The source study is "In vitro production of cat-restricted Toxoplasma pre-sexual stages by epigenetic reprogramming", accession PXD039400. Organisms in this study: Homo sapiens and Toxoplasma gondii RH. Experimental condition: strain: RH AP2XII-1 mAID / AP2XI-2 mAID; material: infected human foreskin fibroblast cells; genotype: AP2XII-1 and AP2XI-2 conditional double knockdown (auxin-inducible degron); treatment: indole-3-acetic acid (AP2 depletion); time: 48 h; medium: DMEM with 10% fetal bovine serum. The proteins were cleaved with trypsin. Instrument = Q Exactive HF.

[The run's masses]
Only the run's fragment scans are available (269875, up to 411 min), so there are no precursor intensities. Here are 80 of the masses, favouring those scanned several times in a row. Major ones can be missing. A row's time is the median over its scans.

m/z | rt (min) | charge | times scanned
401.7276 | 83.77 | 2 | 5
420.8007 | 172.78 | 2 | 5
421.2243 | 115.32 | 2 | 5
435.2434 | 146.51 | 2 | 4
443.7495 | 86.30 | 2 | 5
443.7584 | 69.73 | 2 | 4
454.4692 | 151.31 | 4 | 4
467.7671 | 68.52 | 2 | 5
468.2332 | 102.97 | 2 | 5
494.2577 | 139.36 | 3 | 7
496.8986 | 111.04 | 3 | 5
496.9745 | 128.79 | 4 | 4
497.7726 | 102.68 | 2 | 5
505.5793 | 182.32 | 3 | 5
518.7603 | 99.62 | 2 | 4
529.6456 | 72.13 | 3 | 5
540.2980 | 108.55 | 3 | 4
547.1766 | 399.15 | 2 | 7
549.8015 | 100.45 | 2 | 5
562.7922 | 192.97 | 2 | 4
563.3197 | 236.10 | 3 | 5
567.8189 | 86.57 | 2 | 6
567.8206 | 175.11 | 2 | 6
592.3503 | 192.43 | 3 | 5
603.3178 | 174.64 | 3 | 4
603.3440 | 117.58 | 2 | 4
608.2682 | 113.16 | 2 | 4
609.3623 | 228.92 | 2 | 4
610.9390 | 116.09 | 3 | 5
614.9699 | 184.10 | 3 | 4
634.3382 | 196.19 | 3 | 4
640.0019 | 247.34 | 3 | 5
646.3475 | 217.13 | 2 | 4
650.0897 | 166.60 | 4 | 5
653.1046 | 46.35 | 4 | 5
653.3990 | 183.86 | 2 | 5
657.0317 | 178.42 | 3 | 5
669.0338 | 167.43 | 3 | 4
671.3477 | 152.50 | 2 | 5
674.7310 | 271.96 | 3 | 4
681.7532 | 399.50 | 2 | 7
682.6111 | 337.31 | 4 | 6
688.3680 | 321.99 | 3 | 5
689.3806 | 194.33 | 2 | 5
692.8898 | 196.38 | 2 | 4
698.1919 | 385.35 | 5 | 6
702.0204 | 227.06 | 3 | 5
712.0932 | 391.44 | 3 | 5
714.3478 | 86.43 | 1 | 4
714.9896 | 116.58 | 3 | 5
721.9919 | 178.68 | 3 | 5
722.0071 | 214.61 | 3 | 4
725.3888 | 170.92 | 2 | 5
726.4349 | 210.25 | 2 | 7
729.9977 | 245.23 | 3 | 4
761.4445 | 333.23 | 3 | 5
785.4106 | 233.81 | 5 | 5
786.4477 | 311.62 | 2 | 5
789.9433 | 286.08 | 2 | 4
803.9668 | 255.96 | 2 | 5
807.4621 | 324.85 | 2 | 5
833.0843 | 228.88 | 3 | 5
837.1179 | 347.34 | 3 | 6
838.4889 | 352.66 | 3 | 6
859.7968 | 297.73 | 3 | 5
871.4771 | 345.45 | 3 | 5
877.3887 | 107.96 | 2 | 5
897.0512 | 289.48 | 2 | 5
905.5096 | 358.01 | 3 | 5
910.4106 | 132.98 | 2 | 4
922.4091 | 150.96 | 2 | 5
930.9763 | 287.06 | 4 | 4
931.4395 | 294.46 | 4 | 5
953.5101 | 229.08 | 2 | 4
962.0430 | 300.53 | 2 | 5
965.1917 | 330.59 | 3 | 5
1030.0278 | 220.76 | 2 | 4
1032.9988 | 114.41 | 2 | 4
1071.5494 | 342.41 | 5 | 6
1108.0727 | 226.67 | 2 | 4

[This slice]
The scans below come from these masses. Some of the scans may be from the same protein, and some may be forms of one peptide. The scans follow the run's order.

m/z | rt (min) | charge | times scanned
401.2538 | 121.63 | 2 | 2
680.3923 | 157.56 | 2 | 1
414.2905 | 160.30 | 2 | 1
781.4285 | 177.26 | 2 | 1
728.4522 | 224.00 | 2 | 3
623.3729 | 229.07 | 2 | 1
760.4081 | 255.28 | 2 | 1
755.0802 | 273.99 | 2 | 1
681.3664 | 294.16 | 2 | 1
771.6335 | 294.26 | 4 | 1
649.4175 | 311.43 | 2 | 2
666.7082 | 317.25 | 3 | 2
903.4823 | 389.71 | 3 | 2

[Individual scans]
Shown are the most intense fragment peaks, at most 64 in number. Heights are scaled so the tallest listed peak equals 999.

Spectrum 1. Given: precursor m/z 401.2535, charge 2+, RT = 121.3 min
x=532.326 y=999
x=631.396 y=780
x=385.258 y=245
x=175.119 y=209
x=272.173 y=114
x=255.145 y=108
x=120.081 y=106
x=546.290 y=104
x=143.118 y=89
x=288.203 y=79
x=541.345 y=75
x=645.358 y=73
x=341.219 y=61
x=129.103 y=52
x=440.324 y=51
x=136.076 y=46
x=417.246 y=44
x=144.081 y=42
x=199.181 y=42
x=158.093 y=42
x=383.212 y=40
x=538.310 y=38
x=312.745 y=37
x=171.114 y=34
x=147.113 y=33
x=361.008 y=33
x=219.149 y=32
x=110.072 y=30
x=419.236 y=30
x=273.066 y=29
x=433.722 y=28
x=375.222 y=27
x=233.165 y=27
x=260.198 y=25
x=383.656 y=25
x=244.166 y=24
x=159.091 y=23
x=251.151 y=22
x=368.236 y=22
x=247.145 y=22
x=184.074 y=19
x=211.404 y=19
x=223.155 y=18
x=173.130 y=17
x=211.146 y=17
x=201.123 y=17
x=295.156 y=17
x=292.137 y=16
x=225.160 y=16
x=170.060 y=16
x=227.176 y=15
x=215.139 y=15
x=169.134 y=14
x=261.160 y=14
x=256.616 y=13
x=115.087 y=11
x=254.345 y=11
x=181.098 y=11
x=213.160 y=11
Explained peaks:
- imm(F), 120.081
- a2, 143.118
- y1-NH3, 158.093
- b2, 171.114
- y1, 175.119
- int LP, 211.146
- int LV, 213.160
- int VF-CO, 219.149
- int FL-CO, 233.165
- int VF, 247.145
- y2-NH3, 255.145
- int FL, 261.160
- y2, 272.173
- y3-NH3, 368.236
- y3, 385.258
- b4, 417.246
- y4, 532.326
- y5, 631.396
Candidate: GLVFLPR - 0.99
From: Putative beta-tubulin cofactor D (TGRH88_002270, A0A7J6KGR8, Toxoplasma gondii)

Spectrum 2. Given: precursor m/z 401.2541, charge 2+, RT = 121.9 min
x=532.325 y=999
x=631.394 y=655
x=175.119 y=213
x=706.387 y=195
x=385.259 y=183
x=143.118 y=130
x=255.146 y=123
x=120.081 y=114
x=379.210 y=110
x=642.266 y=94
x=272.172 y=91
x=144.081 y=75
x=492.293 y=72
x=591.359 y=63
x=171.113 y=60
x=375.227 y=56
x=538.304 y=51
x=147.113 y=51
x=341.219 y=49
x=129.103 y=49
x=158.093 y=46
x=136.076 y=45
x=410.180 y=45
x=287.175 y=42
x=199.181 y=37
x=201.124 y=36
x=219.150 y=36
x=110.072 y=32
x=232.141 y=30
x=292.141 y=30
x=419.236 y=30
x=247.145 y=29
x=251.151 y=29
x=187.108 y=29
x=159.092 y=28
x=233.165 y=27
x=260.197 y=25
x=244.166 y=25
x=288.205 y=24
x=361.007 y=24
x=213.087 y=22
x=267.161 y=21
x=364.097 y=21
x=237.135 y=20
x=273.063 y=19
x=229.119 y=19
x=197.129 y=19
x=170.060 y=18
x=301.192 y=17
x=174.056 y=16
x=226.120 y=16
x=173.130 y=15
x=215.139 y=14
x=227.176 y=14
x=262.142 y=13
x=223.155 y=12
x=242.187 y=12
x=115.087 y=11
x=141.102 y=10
The same precursor as scan 1. Recurring here: scan 1's b2, y1, y2, y3, y4 and y5.
Explained peaks:
- imm(F), 120.081
- a2, 143.118
- y1-NH3, 158.093
- b2, 171.113
- y1, 175.119
- int VF-CO, 219.150
- a3, 242.187
- int VF, 247.145
- y2-NH3, 255.146
- y2, 272.172
- y3, 385.259
- y4, 532.325
- y5, 631.394
Candidate: GLVFLPR - 0.98
From: Putative beta-tubulin cofactor D (TGRH88_002270, A0A7J6KGR8, Toxoplasma gondii)

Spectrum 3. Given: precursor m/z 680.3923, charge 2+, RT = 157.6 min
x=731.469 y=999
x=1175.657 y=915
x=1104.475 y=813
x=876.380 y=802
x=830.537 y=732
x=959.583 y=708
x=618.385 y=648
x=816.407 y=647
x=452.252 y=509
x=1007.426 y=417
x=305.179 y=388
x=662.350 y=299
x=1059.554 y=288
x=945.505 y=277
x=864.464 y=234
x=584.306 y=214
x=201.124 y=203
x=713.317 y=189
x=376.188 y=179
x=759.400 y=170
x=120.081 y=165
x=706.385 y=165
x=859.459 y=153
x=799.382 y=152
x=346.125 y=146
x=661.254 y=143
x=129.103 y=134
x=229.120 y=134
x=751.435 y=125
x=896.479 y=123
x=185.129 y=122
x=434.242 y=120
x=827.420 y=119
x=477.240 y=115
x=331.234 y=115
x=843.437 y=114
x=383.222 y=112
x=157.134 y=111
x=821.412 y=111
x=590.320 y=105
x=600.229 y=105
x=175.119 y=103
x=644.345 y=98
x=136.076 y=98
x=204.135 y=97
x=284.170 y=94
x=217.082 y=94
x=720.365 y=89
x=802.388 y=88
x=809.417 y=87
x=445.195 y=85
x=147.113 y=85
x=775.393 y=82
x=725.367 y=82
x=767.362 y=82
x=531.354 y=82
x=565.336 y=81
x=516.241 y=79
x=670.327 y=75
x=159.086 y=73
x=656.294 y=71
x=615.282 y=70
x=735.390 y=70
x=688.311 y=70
Explained peaks:
- y1-H2O, 129.103
- y1, 147.113
- a2, 157.134
- b2, 185.129
- y2-NH3, 201.124
- y3, 331.234
- int SEE, 346.125
- int SEEV, 445.195
- y5, 531.354
- y6, 618.385
- y7, 731.469
- y8, 830.537
- y9, 959.583
- y11, 1175.657
Candidate: LASEEVLSTVLAK - 0.99
From: Putative beta-tubulin cofactor D (TGRH88_002270, A0A7J6KGR8, Toxoplasma gondii)

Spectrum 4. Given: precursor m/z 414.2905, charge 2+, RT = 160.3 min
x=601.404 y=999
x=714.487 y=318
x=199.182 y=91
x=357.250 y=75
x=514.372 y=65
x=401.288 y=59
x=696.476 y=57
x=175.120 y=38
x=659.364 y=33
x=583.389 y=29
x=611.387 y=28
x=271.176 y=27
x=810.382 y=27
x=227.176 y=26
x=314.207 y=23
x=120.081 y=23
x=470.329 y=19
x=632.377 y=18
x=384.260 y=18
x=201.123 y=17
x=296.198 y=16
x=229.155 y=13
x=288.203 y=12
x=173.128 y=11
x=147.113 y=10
Explained peaks:
- int LS-CO, 173.128
- y1, 175.120
- a2, 199.182
- int LS, 201.123
- b2, 227.176
- y2-NH3, 271.176
- y2, 288.203
- b3-H2O, 296.198
- b3, 314.207
- y3-NH3, 384.260
- y3, 401.288
- y4, 514.372
- y5-H2O, 583.389
- y5, 601.404
- y6-H2O, 696.476
- y6, 714.487
Candidate: LLSLLIR - 0.65; alternatively LLSILIR - 0.15; alternatively ILSLLLR - 0.05; alternatively LLSLLLR - 0.05
Leucine and isoleucine cannot be told apart here.
From: Putative beta-tubulin cofactor D (TGRH88_002270, A0A7J6KGR8, Toxoplasma gondii) (or a close relative)

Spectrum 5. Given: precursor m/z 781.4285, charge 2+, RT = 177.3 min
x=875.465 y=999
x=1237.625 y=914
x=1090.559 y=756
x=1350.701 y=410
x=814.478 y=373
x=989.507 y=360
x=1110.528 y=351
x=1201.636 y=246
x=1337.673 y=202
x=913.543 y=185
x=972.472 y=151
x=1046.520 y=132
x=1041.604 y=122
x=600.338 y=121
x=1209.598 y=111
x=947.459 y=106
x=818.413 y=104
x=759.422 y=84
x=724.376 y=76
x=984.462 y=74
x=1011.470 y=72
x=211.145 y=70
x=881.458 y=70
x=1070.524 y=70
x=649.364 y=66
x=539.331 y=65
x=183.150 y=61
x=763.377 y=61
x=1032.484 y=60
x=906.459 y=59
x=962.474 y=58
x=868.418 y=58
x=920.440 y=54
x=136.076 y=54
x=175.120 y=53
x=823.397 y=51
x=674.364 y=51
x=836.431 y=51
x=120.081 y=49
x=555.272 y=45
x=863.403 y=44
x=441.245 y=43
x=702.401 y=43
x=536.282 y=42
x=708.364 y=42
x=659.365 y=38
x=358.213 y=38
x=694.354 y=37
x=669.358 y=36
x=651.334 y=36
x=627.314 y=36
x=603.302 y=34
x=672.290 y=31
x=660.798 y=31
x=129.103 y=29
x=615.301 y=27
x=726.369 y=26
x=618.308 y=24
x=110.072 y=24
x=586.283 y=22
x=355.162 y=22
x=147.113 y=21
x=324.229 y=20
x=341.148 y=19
Explained peaks:
- imm(F), 120.081
- imm(Y), 136.076
- y1, 175.120
- a2, 183.150
- b2, 211.145
- b3, 324.229
- int NPE, 341.148
- int PLF, 358.213
- y4, 536.282
- y5, 649.364
- b6-NH3, 669.358
- y12(2+), 724.376
- y7, 875.465
- y8-NH3, 972.472
- y8, 989.507
- y9, 1090.559
- y10, 1237.625
- y11, 1350.701
Candidate: LPLFTNPEITYPR as its M+1 isotope - 0.99
From: Putative beta-tubulin cofactor D (TGRH88_002270, A0A7J6KGR8, Toxoplasma gondii)

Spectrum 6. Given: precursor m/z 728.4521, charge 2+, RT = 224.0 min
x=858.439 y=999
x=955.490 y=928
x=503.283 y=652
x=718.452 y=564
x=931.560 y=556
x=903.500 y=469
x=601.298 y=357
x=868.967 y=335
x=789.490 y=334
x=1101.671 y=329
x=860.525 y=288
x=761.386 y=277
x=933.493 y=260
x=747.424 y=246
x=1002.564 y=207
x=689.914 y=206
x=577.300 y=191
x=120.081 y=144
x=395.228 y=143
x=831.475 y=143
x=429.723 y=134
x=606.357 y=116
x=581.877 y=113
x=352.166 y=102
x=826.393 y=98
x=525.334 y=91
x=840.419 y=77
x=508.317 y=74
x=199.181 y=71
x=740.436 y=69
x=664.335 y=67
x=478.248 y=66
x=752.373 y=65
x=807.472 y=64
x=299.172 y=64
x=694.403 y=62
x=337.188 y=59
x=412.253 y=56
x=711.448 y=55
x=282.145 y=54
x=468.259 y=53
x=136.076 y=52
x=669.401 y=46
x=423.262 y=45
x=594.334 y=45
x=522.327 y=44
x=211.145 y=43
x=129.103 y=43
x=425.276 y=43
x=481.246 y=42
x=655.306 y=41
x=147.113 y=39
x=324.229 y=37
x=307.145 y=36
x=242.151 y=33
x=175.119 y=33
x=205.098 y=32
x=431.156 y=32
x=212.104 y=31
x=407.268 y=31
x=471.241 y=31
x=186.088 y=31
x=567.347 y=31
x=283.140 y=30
Explained peaks:
- imm(F), 120.081
- y1-H2O, 129.103
- y1, 147.113
- a2, 199.181
- int GLA, 242.151
- int IQG, 299.172
- int PLI, 324.229
- y3, 395.228
- b4, 412.253
- int PLIT, 425.276
- y4, 508.317
- b5, 525.334
- y12-H2O(2+), 606.357
- y6, 718.452
- y7, 789.490
- y8, 860.525
- y9, 931.560
- y11, 1101.671
Candidate: LIQGLAAAPLITFK - 0.99
From: Putative beta-tubulin cofactor D (TGRH88_002270, A0A7J6KGR8, Toxoplasma gondii)
Probable second peptide in the scan: IGPNAVYAFVLYK/2 at m/z 727.91, with y3 423.262, y4 522.327, y5 669.401, y6 740.436, y7 903.500, y8 1002.564

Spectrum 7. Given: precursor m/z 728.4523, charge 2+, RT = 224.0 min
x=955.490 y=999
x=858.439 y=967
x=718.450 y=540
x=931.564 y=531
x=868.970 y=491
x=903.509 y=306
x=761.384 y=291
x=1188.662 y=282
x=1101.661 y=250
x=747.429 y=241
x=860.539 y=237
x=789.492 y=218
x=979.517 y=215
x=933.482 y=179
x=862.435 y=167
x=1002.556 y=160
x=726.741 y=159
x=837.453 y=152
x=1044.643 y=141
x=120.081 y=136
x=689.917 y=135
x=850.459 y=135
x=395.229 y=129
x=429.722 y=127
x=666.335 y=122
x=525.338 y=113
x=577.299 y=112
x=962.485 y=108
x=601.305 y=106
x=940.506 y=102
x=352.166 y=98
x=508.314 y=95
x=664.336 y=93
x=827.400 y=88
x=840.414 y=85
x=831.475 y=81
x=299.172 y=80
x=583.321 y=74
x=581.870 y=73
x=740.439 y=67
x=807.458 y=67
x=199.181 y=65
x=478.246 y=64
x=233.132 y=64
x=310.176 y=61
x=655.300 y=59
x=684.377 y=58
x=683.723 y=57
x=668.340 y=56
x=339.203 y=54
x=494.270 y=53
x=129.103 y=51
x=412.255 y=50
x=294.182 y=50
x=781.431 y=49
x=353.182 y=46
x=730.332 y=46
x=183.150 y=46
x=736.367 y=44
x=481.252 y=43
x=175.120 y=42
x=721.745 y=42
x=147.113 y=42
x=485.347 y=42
Same precursor as scan 6 and at about the same time. Recurring here: scan 6's b5, y1, y3, y4, y6, y7, y9 and y11.
Explained peaks:
- imm(F), 120.081
- y1-H2O, 129.103
- y1, 147.113
- a2, 199.181
- y2, 294.182
- int IQG, 299.172
- y3, 395.229
- b4, 412.255
- y4, 508.314
- b5, 525.338
- y6, 718.450
- y7, 789.492
- y9, 931.564
- y10, 1044.643
- y11, 1101.661
Candidate: LIQGLAAAPLITFK - 0.99
From: Putative beta-tubulin cofactor D (TGRH88_002270, A0A7J6KGR8, Toxoplasma gondii)

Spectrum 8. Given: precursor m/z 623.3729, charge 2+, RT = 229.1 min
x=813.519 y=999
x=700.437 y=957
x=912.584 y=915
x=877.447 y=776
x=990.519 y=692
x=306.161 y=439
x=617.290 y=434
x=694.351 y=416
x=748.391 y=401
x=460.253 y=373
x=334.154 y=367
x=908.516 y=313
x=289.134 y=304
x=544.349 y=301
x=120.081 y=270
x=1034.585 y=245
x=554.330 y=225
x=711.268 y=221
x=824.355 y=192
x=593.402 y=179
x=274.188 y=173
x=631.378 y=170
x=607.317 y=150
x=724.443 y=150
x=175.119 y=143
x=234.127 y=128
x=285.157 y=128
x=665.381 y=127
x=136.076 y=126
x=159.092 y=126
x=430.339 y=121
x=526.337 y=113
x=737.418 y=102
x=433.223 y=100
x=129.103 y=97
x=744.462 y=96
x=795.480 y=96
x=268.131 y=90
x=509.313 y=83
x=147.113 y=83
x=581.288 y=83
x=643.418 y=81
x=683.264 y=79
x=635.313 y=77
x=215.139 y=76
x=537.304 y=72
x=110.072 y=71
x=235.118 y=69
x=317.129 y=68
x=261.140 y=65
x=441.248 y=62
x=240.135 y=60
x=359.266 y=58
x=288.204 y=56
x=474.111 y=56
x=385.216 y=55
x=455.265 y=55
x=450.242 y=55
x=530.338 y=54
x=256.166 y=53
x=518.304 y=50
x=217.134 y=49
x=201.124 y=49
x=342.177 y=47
Explained peaks:
- imm(F), 120.081
- y1-H2O, 129.103
- y1, 147.113
- imm(W), 159.092
- int VGQ, 285.157
- a2, 306.161
- b2, 334.154
- int GVGQ, 342.177
- y3, 359.266
- b3, 433.223
- y10(2+), 530.338
- y5, 544.349
- y6, 643.418
- y7, 700.437
- y8, 813.519
- y9, 912.584
Candidate: WFVLGVGQVIK - 0.99
From: Peptidyl-prolyl cis-trans isomerase FKBP7 (FKBP7, Q9Y680, Homo sapiens)

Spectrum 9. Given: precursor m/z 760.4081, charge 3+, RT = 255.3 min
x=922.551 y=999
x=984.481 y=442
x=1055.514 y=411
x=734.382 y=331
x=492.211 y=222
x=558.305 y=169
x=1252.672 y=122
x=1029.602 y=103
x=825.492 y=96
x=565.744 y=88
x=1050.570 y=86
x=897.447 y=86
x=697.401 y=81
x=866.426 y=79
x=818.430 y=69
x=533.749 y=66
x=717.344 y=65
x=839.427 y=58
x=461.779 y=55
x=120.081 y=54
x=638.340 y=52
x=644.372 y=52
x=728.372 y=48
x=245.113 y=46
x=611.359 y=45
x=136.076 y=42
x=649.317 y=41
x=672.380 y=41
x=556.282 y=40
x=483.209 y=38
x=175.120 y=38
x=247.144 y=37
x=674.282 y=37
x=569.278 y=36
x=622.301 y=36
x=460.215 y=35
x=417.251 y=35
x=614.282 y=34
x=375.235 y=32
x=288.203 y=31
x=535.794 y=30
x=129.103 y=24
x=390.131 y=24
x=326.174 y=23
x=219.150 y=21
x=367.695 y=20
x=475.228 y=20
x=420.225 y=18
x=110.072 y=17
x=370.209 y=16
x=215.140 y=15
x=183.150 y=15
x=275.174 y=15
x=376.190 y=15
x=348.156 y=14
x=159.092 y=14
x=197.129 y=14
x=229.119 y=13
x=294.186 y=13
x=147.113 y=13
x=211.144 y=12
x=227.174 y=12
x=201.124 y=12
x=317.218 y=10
Explained peaks:
- imm(H), 110.072
- imm(F), 120.081
- y1, 175.120
- y2, 288.203
- y8(2+), 461.779
- b8-H2O(2+), 483.209
- b8(2+), 492.211
- b9(2+), 565.744
- y5, 611.359
- y7, 825.492
- y8, 922.551
Candidate: M[Oxidation]PTEEIHEFLLPTLVSHLR as its M+1 isotope - 0.60
From: Putative beta-tubulin cofactor D (TGRH88_002270, A0A7J6KGR8, Toxoplasma gondii), if the peptide is right

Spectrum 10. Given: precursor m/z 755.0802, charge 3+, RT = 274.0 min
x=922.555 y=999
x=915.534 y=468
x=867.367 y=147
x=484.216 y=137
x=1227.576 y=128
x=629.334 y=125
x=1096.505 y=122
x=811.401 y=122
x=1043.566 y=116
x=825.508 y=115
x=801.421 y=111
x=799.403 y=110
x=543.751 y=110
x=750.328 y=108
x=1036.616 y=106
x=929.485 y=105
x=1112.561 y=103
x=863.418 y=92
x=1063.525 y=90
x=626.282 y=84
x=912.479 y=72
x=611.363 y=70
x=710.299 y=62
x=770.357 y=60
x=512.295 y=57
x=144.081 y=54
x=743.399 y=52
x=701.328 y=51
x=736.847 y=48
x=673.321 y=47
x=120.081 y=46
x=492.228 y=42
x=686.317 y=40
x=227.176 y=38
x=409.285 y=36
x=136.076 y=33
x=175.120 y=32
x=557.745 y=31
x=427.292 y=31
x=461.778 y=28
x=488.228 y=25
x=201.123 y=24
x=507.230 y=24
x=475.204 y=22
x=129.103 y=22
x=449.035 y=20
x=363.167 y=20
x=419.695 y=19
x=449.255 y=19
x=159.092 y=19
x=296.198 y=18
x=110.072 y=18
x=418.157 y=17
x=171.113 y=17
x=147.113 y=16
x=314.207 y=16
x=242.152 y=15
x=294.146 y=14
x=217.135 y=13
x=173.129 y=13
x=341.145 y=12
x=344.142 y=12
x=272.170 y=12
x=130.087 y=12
Explained peaks:
- imm(H), 110.072
- imm(F), 120.081
- y1, 175.120
- int TLV-H2O, 296.198
- int TLV, 314.207
- b7(2+), 419.695
- y8(2+), 461.778
- b8-H2O(2+), 475.204
- b8(2+), 484.216
- y4, 512.295
- b9(2+), 557.745
- y5, 611.363
- b6, 701.328
- y7, 825.508
- y8, 922.555
- b10, 1227.576
Candidate: MPTEEIHEFLLPTLVSHLR as its M+1 isotope - 0.90
From: Putative beta-tubulin cofactor D (TGRH88_002270, A0A7J6KGR8, Toxoplasma gondii)

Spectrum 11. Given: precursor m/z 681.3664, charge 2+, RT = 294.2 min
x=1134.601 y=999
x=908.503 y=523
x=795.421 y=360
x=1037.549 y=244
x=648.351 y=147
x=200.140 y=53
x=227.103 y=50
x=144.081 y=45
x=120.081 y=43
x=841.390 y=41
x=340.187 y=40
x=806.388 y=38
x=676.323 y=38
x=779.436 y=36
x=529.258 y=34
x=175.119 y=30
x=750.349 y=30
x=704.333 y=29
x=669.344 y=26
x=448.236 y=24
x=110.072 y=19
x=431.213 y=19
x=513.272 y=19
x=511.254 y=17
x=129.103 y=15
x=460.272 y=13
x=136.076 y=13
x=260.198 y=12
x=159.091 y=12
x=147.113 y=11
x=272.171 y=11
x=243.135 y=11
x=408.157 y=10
Explained peaks:
- imm(F), 120.081
- y1, 175.119
- a2, 200.140
- int PE, 227.103
- int EL, 243.135
- int LPE, 340.187
- y3-NH3, 431.213
- y3, 448.236
- y5, 648.351
- y6, 795.421
- y7, 908.503
- y8, 1037.549
- y9, 1134.601
Candidate: NLPELFSLLC[Carbamidomethyl]R - 0.99
From: Putative beta-tubulin cofactor D (TGRH88_002270, A0A7J6KGR8, Toxoplasma gondii)

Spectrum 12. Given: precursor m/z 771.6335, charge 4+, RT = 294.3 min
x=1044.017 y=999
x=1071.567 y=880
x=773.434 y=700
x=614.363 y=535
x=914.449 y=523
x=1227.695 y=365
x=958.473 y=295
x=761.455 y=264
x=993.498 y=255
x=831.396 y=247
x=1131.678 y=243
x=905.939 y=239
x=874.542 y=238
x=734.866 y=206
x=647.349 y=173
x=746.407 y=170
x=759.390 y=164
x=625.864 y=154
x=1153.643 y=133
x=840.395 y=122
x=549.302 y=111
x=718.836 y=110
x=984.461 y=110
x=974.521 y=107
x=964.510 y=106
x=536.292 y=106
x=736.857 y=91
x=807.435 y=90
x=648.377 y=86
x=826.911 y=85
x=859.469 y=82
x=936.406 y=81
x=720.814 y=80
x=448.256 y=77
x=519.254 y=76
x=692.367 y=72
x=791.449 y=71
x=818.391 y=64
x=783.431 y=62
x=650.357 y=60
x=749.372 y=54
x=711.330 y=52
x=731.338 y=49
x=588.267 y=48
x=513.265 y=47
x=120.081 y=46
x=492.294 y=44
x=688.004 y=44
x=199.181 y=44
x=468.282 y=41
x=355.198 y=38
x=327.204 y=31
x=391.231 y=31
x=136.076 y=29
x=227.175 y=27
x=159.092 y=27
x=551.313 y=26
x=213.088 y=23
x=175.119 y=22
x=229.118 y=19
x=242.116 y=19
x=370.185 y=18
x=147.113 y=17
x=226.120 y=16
Explained peaks:
- imm(F), 120.081
- imm(W), 159.092
- y1, 175.119
- a3, 327.204
- b3, 355.198
- y9(2+), 536.292
- b14-H2O(2+), 731.338
- y6, 746.407
- b16-H2O(2+), 831.396
- b16(2+), 840.395
- y8, 974.521
- b9, 984.461
- y9, 1071.567
Candidate: KPESEVDAQHSSPSSLFWPDIVETLER - 0.90
From: Putative beta-tubulin cofactor D (TGRH88_002270, A0A7J6KGR8, Toxoplasma gondii)
Probable second peptide in the scan: QLAPSGLLLVTGPFK/2 at m/z 770.96, with y1 147.113, y3 391.231, y4 448.256, y5 549.302, y7 761.455, y8 874.542, y11 1131.678

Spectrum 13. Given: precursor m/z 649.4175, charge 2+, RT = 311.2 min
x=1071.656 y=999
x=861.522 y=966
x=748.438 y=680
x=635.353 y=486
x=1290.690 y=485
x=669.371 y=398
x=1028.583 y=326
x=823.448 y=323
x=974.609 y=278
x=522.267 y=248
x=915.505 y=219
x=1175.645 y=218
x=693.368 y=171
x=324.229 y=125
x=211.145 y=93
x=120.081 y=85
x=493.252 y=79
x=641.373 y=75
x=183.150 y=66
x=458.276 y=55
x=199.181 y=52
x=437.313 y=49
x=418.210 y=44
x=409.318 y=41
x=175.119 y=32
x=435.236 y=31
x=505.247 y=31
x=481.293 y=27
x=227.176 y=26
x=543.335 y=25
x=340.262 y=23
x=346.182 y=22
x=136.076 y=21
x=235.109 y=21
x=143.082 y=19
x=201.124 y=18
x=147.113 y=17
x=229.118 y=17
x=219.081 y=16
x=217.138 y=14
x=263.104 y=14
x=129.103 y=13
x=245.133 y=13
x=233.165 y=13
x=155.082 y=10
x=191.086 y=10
Explained peaks:
- imm(Y), 136.076
- y1, 175.119
- int LP-CO, 183.150
- a2, 199.181
- int LS, 201.124
- int LP, 211.145
- b2, 227.176
- b3, 324.229
- int LLL, 340.262
- a4, 409.318
- y3-NH3, 418.210
- y3, 435.236
- b4, 437.313
- y4-NH3, 505.247
- y4, 522.267
- y5, 635.353
- y6, 748.438
- y7, 861.522
- y8, 974.609
- y9, 1071.656
Candidate: LLPLLLLSPYR - 0.99
From: Putative beta-tubulin cofactor D (TGRH88_002270, A0A7J6KGR8, Toxoplasma gondii)

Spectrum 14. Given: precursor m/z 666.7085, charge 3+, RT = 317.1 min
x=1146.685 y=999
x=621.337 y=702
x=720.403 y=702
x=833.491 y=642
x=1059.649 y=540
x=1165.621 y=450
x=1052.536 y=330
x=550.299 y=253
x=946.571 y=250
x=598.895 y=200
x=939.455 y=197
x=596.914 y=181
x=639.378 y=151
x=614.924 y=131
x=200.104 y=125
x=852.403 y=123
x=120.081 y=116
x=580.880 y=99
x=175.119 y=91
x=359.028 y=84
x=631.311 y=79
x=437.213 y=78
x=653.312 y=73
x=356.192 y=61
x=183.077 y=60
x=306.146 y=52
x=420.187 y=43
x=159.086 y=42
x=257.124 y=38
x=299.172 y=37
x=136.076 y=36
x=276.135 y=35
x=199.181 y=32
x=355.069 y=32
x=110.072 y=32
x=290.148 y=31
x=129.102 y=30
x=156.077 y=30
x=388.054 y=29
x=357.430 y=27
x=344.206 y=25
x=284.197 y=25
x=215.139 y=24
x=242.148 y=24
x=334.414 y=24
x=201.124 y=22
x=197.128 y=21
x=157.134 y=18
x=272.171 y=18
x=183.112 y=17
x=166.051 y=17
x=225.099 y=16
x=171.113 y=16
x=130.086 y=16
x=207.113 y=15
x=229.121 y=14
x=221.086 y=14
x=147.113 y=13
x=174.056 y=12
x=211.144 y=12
Explained peaks:
- imm(H), 110.072
- imm(F), 120.081
- int VA, 171.113
- y1, 175.119
- b2-NH3, 183.077
- int SL-H2O, 183.112
- b2, 200.104
- int SL, 201.124
- int SH, 225.099
- int LVA, 284.197
- y2, 290.148
- b3, 299.172
- y3-NH3, 420.187
- y3, 437.213
- y4, 550.299
- y5, 621.337
- y6, 720.403
- y7, 833.491
- b9, 939.455
- y8, 946.571
- b10, 1052.536
- y9, 1059.649
- y10, 1146.685
- b11, 1165.621
Candidate: AQVESLSHSLLLVALFDR - 0.99
From: Putative beta-tubulin cofactor D (TGRH88_002270, A0A7J6KGR8, Toxoplasma gondii)

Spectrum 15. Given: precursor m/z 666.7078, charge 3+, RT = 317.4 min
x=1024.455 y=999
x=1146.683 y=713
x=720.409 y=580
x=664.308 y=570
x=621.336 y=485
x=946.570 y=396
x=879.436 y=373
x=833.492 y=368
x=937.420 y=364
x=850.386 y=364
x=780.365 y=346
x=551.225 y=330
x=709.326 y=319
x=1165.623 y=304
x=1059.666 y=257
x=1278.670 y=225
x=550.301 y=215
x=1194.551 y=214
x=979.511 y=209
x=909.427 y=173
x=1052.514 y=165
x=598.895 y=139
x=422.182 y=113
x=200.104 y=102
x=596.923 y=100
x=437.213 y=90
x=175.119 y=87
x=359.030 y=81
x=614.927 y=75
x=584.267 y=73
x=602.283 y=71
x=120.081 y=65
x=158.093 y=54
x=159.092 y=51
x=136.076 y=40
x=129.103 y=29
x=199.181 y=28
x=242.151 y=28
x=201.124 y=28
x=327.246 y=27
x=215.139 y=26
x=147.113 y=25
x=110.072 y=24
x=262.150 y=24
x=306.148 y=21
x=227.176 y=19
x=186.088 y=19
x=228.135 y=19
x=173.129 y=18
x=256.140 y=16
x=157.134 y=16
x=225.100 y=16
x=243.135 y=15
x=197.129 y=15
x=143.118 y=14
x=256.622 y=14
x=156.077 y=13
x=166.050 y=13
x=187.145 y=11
Same precursor as scan 14 and at about the same time. Recurring here: that scan's y3, y4, y5, y6, y7, y8, y9 and y10.
Explained peaks:
- imm(H), 110.072
- imm(F), 120.081
- y1-NH3, 158.093
- y1, 175.119
- b2, 200.104
- y3, 437.213
- y4, 550.301
- y5, 621.336
- y6, 720.409
- y7, 833.492
- y8, 946.570
- y9, 1059.666
- y10, 1146.683
- b11, 1165.623
Candidate: AQVESLSHSLLLVALFDR - 0.99
From: Putative beta-tubulin cofactor D (TGRH88_002270, A0A7J6KGR8, Toxoplasma gondii)

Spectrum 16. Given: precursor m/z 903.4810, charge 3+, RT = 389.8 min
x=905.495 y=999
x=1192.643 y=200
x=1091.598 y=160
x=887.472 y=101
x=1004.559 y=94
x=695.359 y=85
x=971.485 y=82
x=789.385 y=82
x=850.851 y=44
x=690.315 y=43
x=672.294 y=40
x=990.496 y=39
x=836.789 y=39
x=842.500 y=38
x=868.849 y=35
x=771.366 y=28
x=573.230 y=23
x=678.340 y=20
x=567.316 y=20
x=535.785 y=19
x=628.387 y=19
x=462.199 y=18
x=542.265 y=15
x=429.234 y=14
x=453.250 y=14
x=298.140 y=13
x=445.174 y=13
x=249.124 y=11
Explained peaks:
- a2, 249.124
- int TVLD, 429.234
- b4-H2O, 445.174
- y9(2+), 453.250
- int FADQ, 462.199
- b5-H2O, 573.230
- b6-H2O, 672.294
- y7-NH3, 678.340
- b6, 690.315
- y7, 695.359
- b7-H2O, 771.366
- b7, 789.385
- y9-H2O, 887.472
- y9, 905.495
- b9-H2O, 971.485
- y10, 1004.559
- y11, 1091.598
- y12, 1192.643
Candidate: EFADQVVVTVLDSLTSVPLSSSLSSK - 0.90
From: Putative beta-tubulin cofactor D (TGRH88_002270, A0A7J6KGR8, Toxoplasma gondii)

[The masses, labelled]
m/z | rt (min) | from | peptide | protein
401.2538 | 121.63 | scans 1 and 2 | GLVFLPR | Putative beta-tubulin cofactor D (A0A7J6KGR8)
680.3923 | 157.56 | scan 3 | LASEEVLSTVLAK | Putative beta-tubulin cofactor D (A0A7J6KGR8)
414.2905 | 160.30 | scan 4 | LLSLLIR (I or L uncertain) | Putative beta-tubulin cofactor D (A0A7J6KGR8) (or a close relative)
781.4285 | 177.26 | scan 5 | LPLFTNPEITYPR as its M+1 isotope | Putative beta-tubulin cofactor D (A0A7J6KGR8)
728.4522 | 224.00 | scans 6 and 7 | LIQGLAAAPLITFK | Putative beta-tubulin cofactor D (A0A7J6KGR8)
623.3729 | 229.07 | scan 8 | WFVLGVGQVIK | FKBP7
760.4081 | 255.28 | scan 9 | M[Oxidation]PTEEIHEFLLPTLVSHLR as its M+1 isotope (uncertain) | Putative beta-tubulin cofactor D (A0A7J6KGR8), if the peptide is right
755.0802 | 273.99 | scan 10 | MPTEEIHEFLLPTLVSHLR as its M+1 isotope | Putative beta-tubulin cofactor D (A0A7J6KGR8)
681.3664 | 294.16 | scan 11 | NLPELFSLLC[Carbamidomethyl]R | Putative beta-tubulin cofactor D (A0A7J6KGR8)
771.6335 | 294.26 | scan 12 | KPESEVDAQHSSPSSLFWPDIVETLER | Putative beta-tubulin cofactor D (A0A7J6KGR8)
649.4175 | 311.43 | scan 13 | LLPLLLLSPYR | Putative beta-tubulin cofactor D (A0A7J6KGR8)
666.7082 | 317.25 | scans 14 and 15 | AQVESLSHSLLLVALFDR | Putative beta-tubulin cofactor D (A0A7J6KGR8)
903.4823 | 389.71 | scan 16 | EFADQVVVTVLDSLTSVPLSSSLSSK | Putative beta-tubulin cofactor D (A0A7J6KGR8)

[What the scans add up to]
- Scans 1, 2, 3, 4, 5, 6, 7, 10, 11, 12, 13, 14, 15 and 16: 11 peptides of Putative beta-tubulin cofactor D (TGRH88_002270, A0A7J6KGR8, Toxoplasma gondii). These scans cover residues 730-755, 772-778, 835-852, 949-961, 1054-1067, 1105-1123, 1196-1206, 1290-1316, 1417-1423 and 1645-1668 of its 2041 residues. 1 of the peptides could also come from a close relative. Scan 9 may belong here too.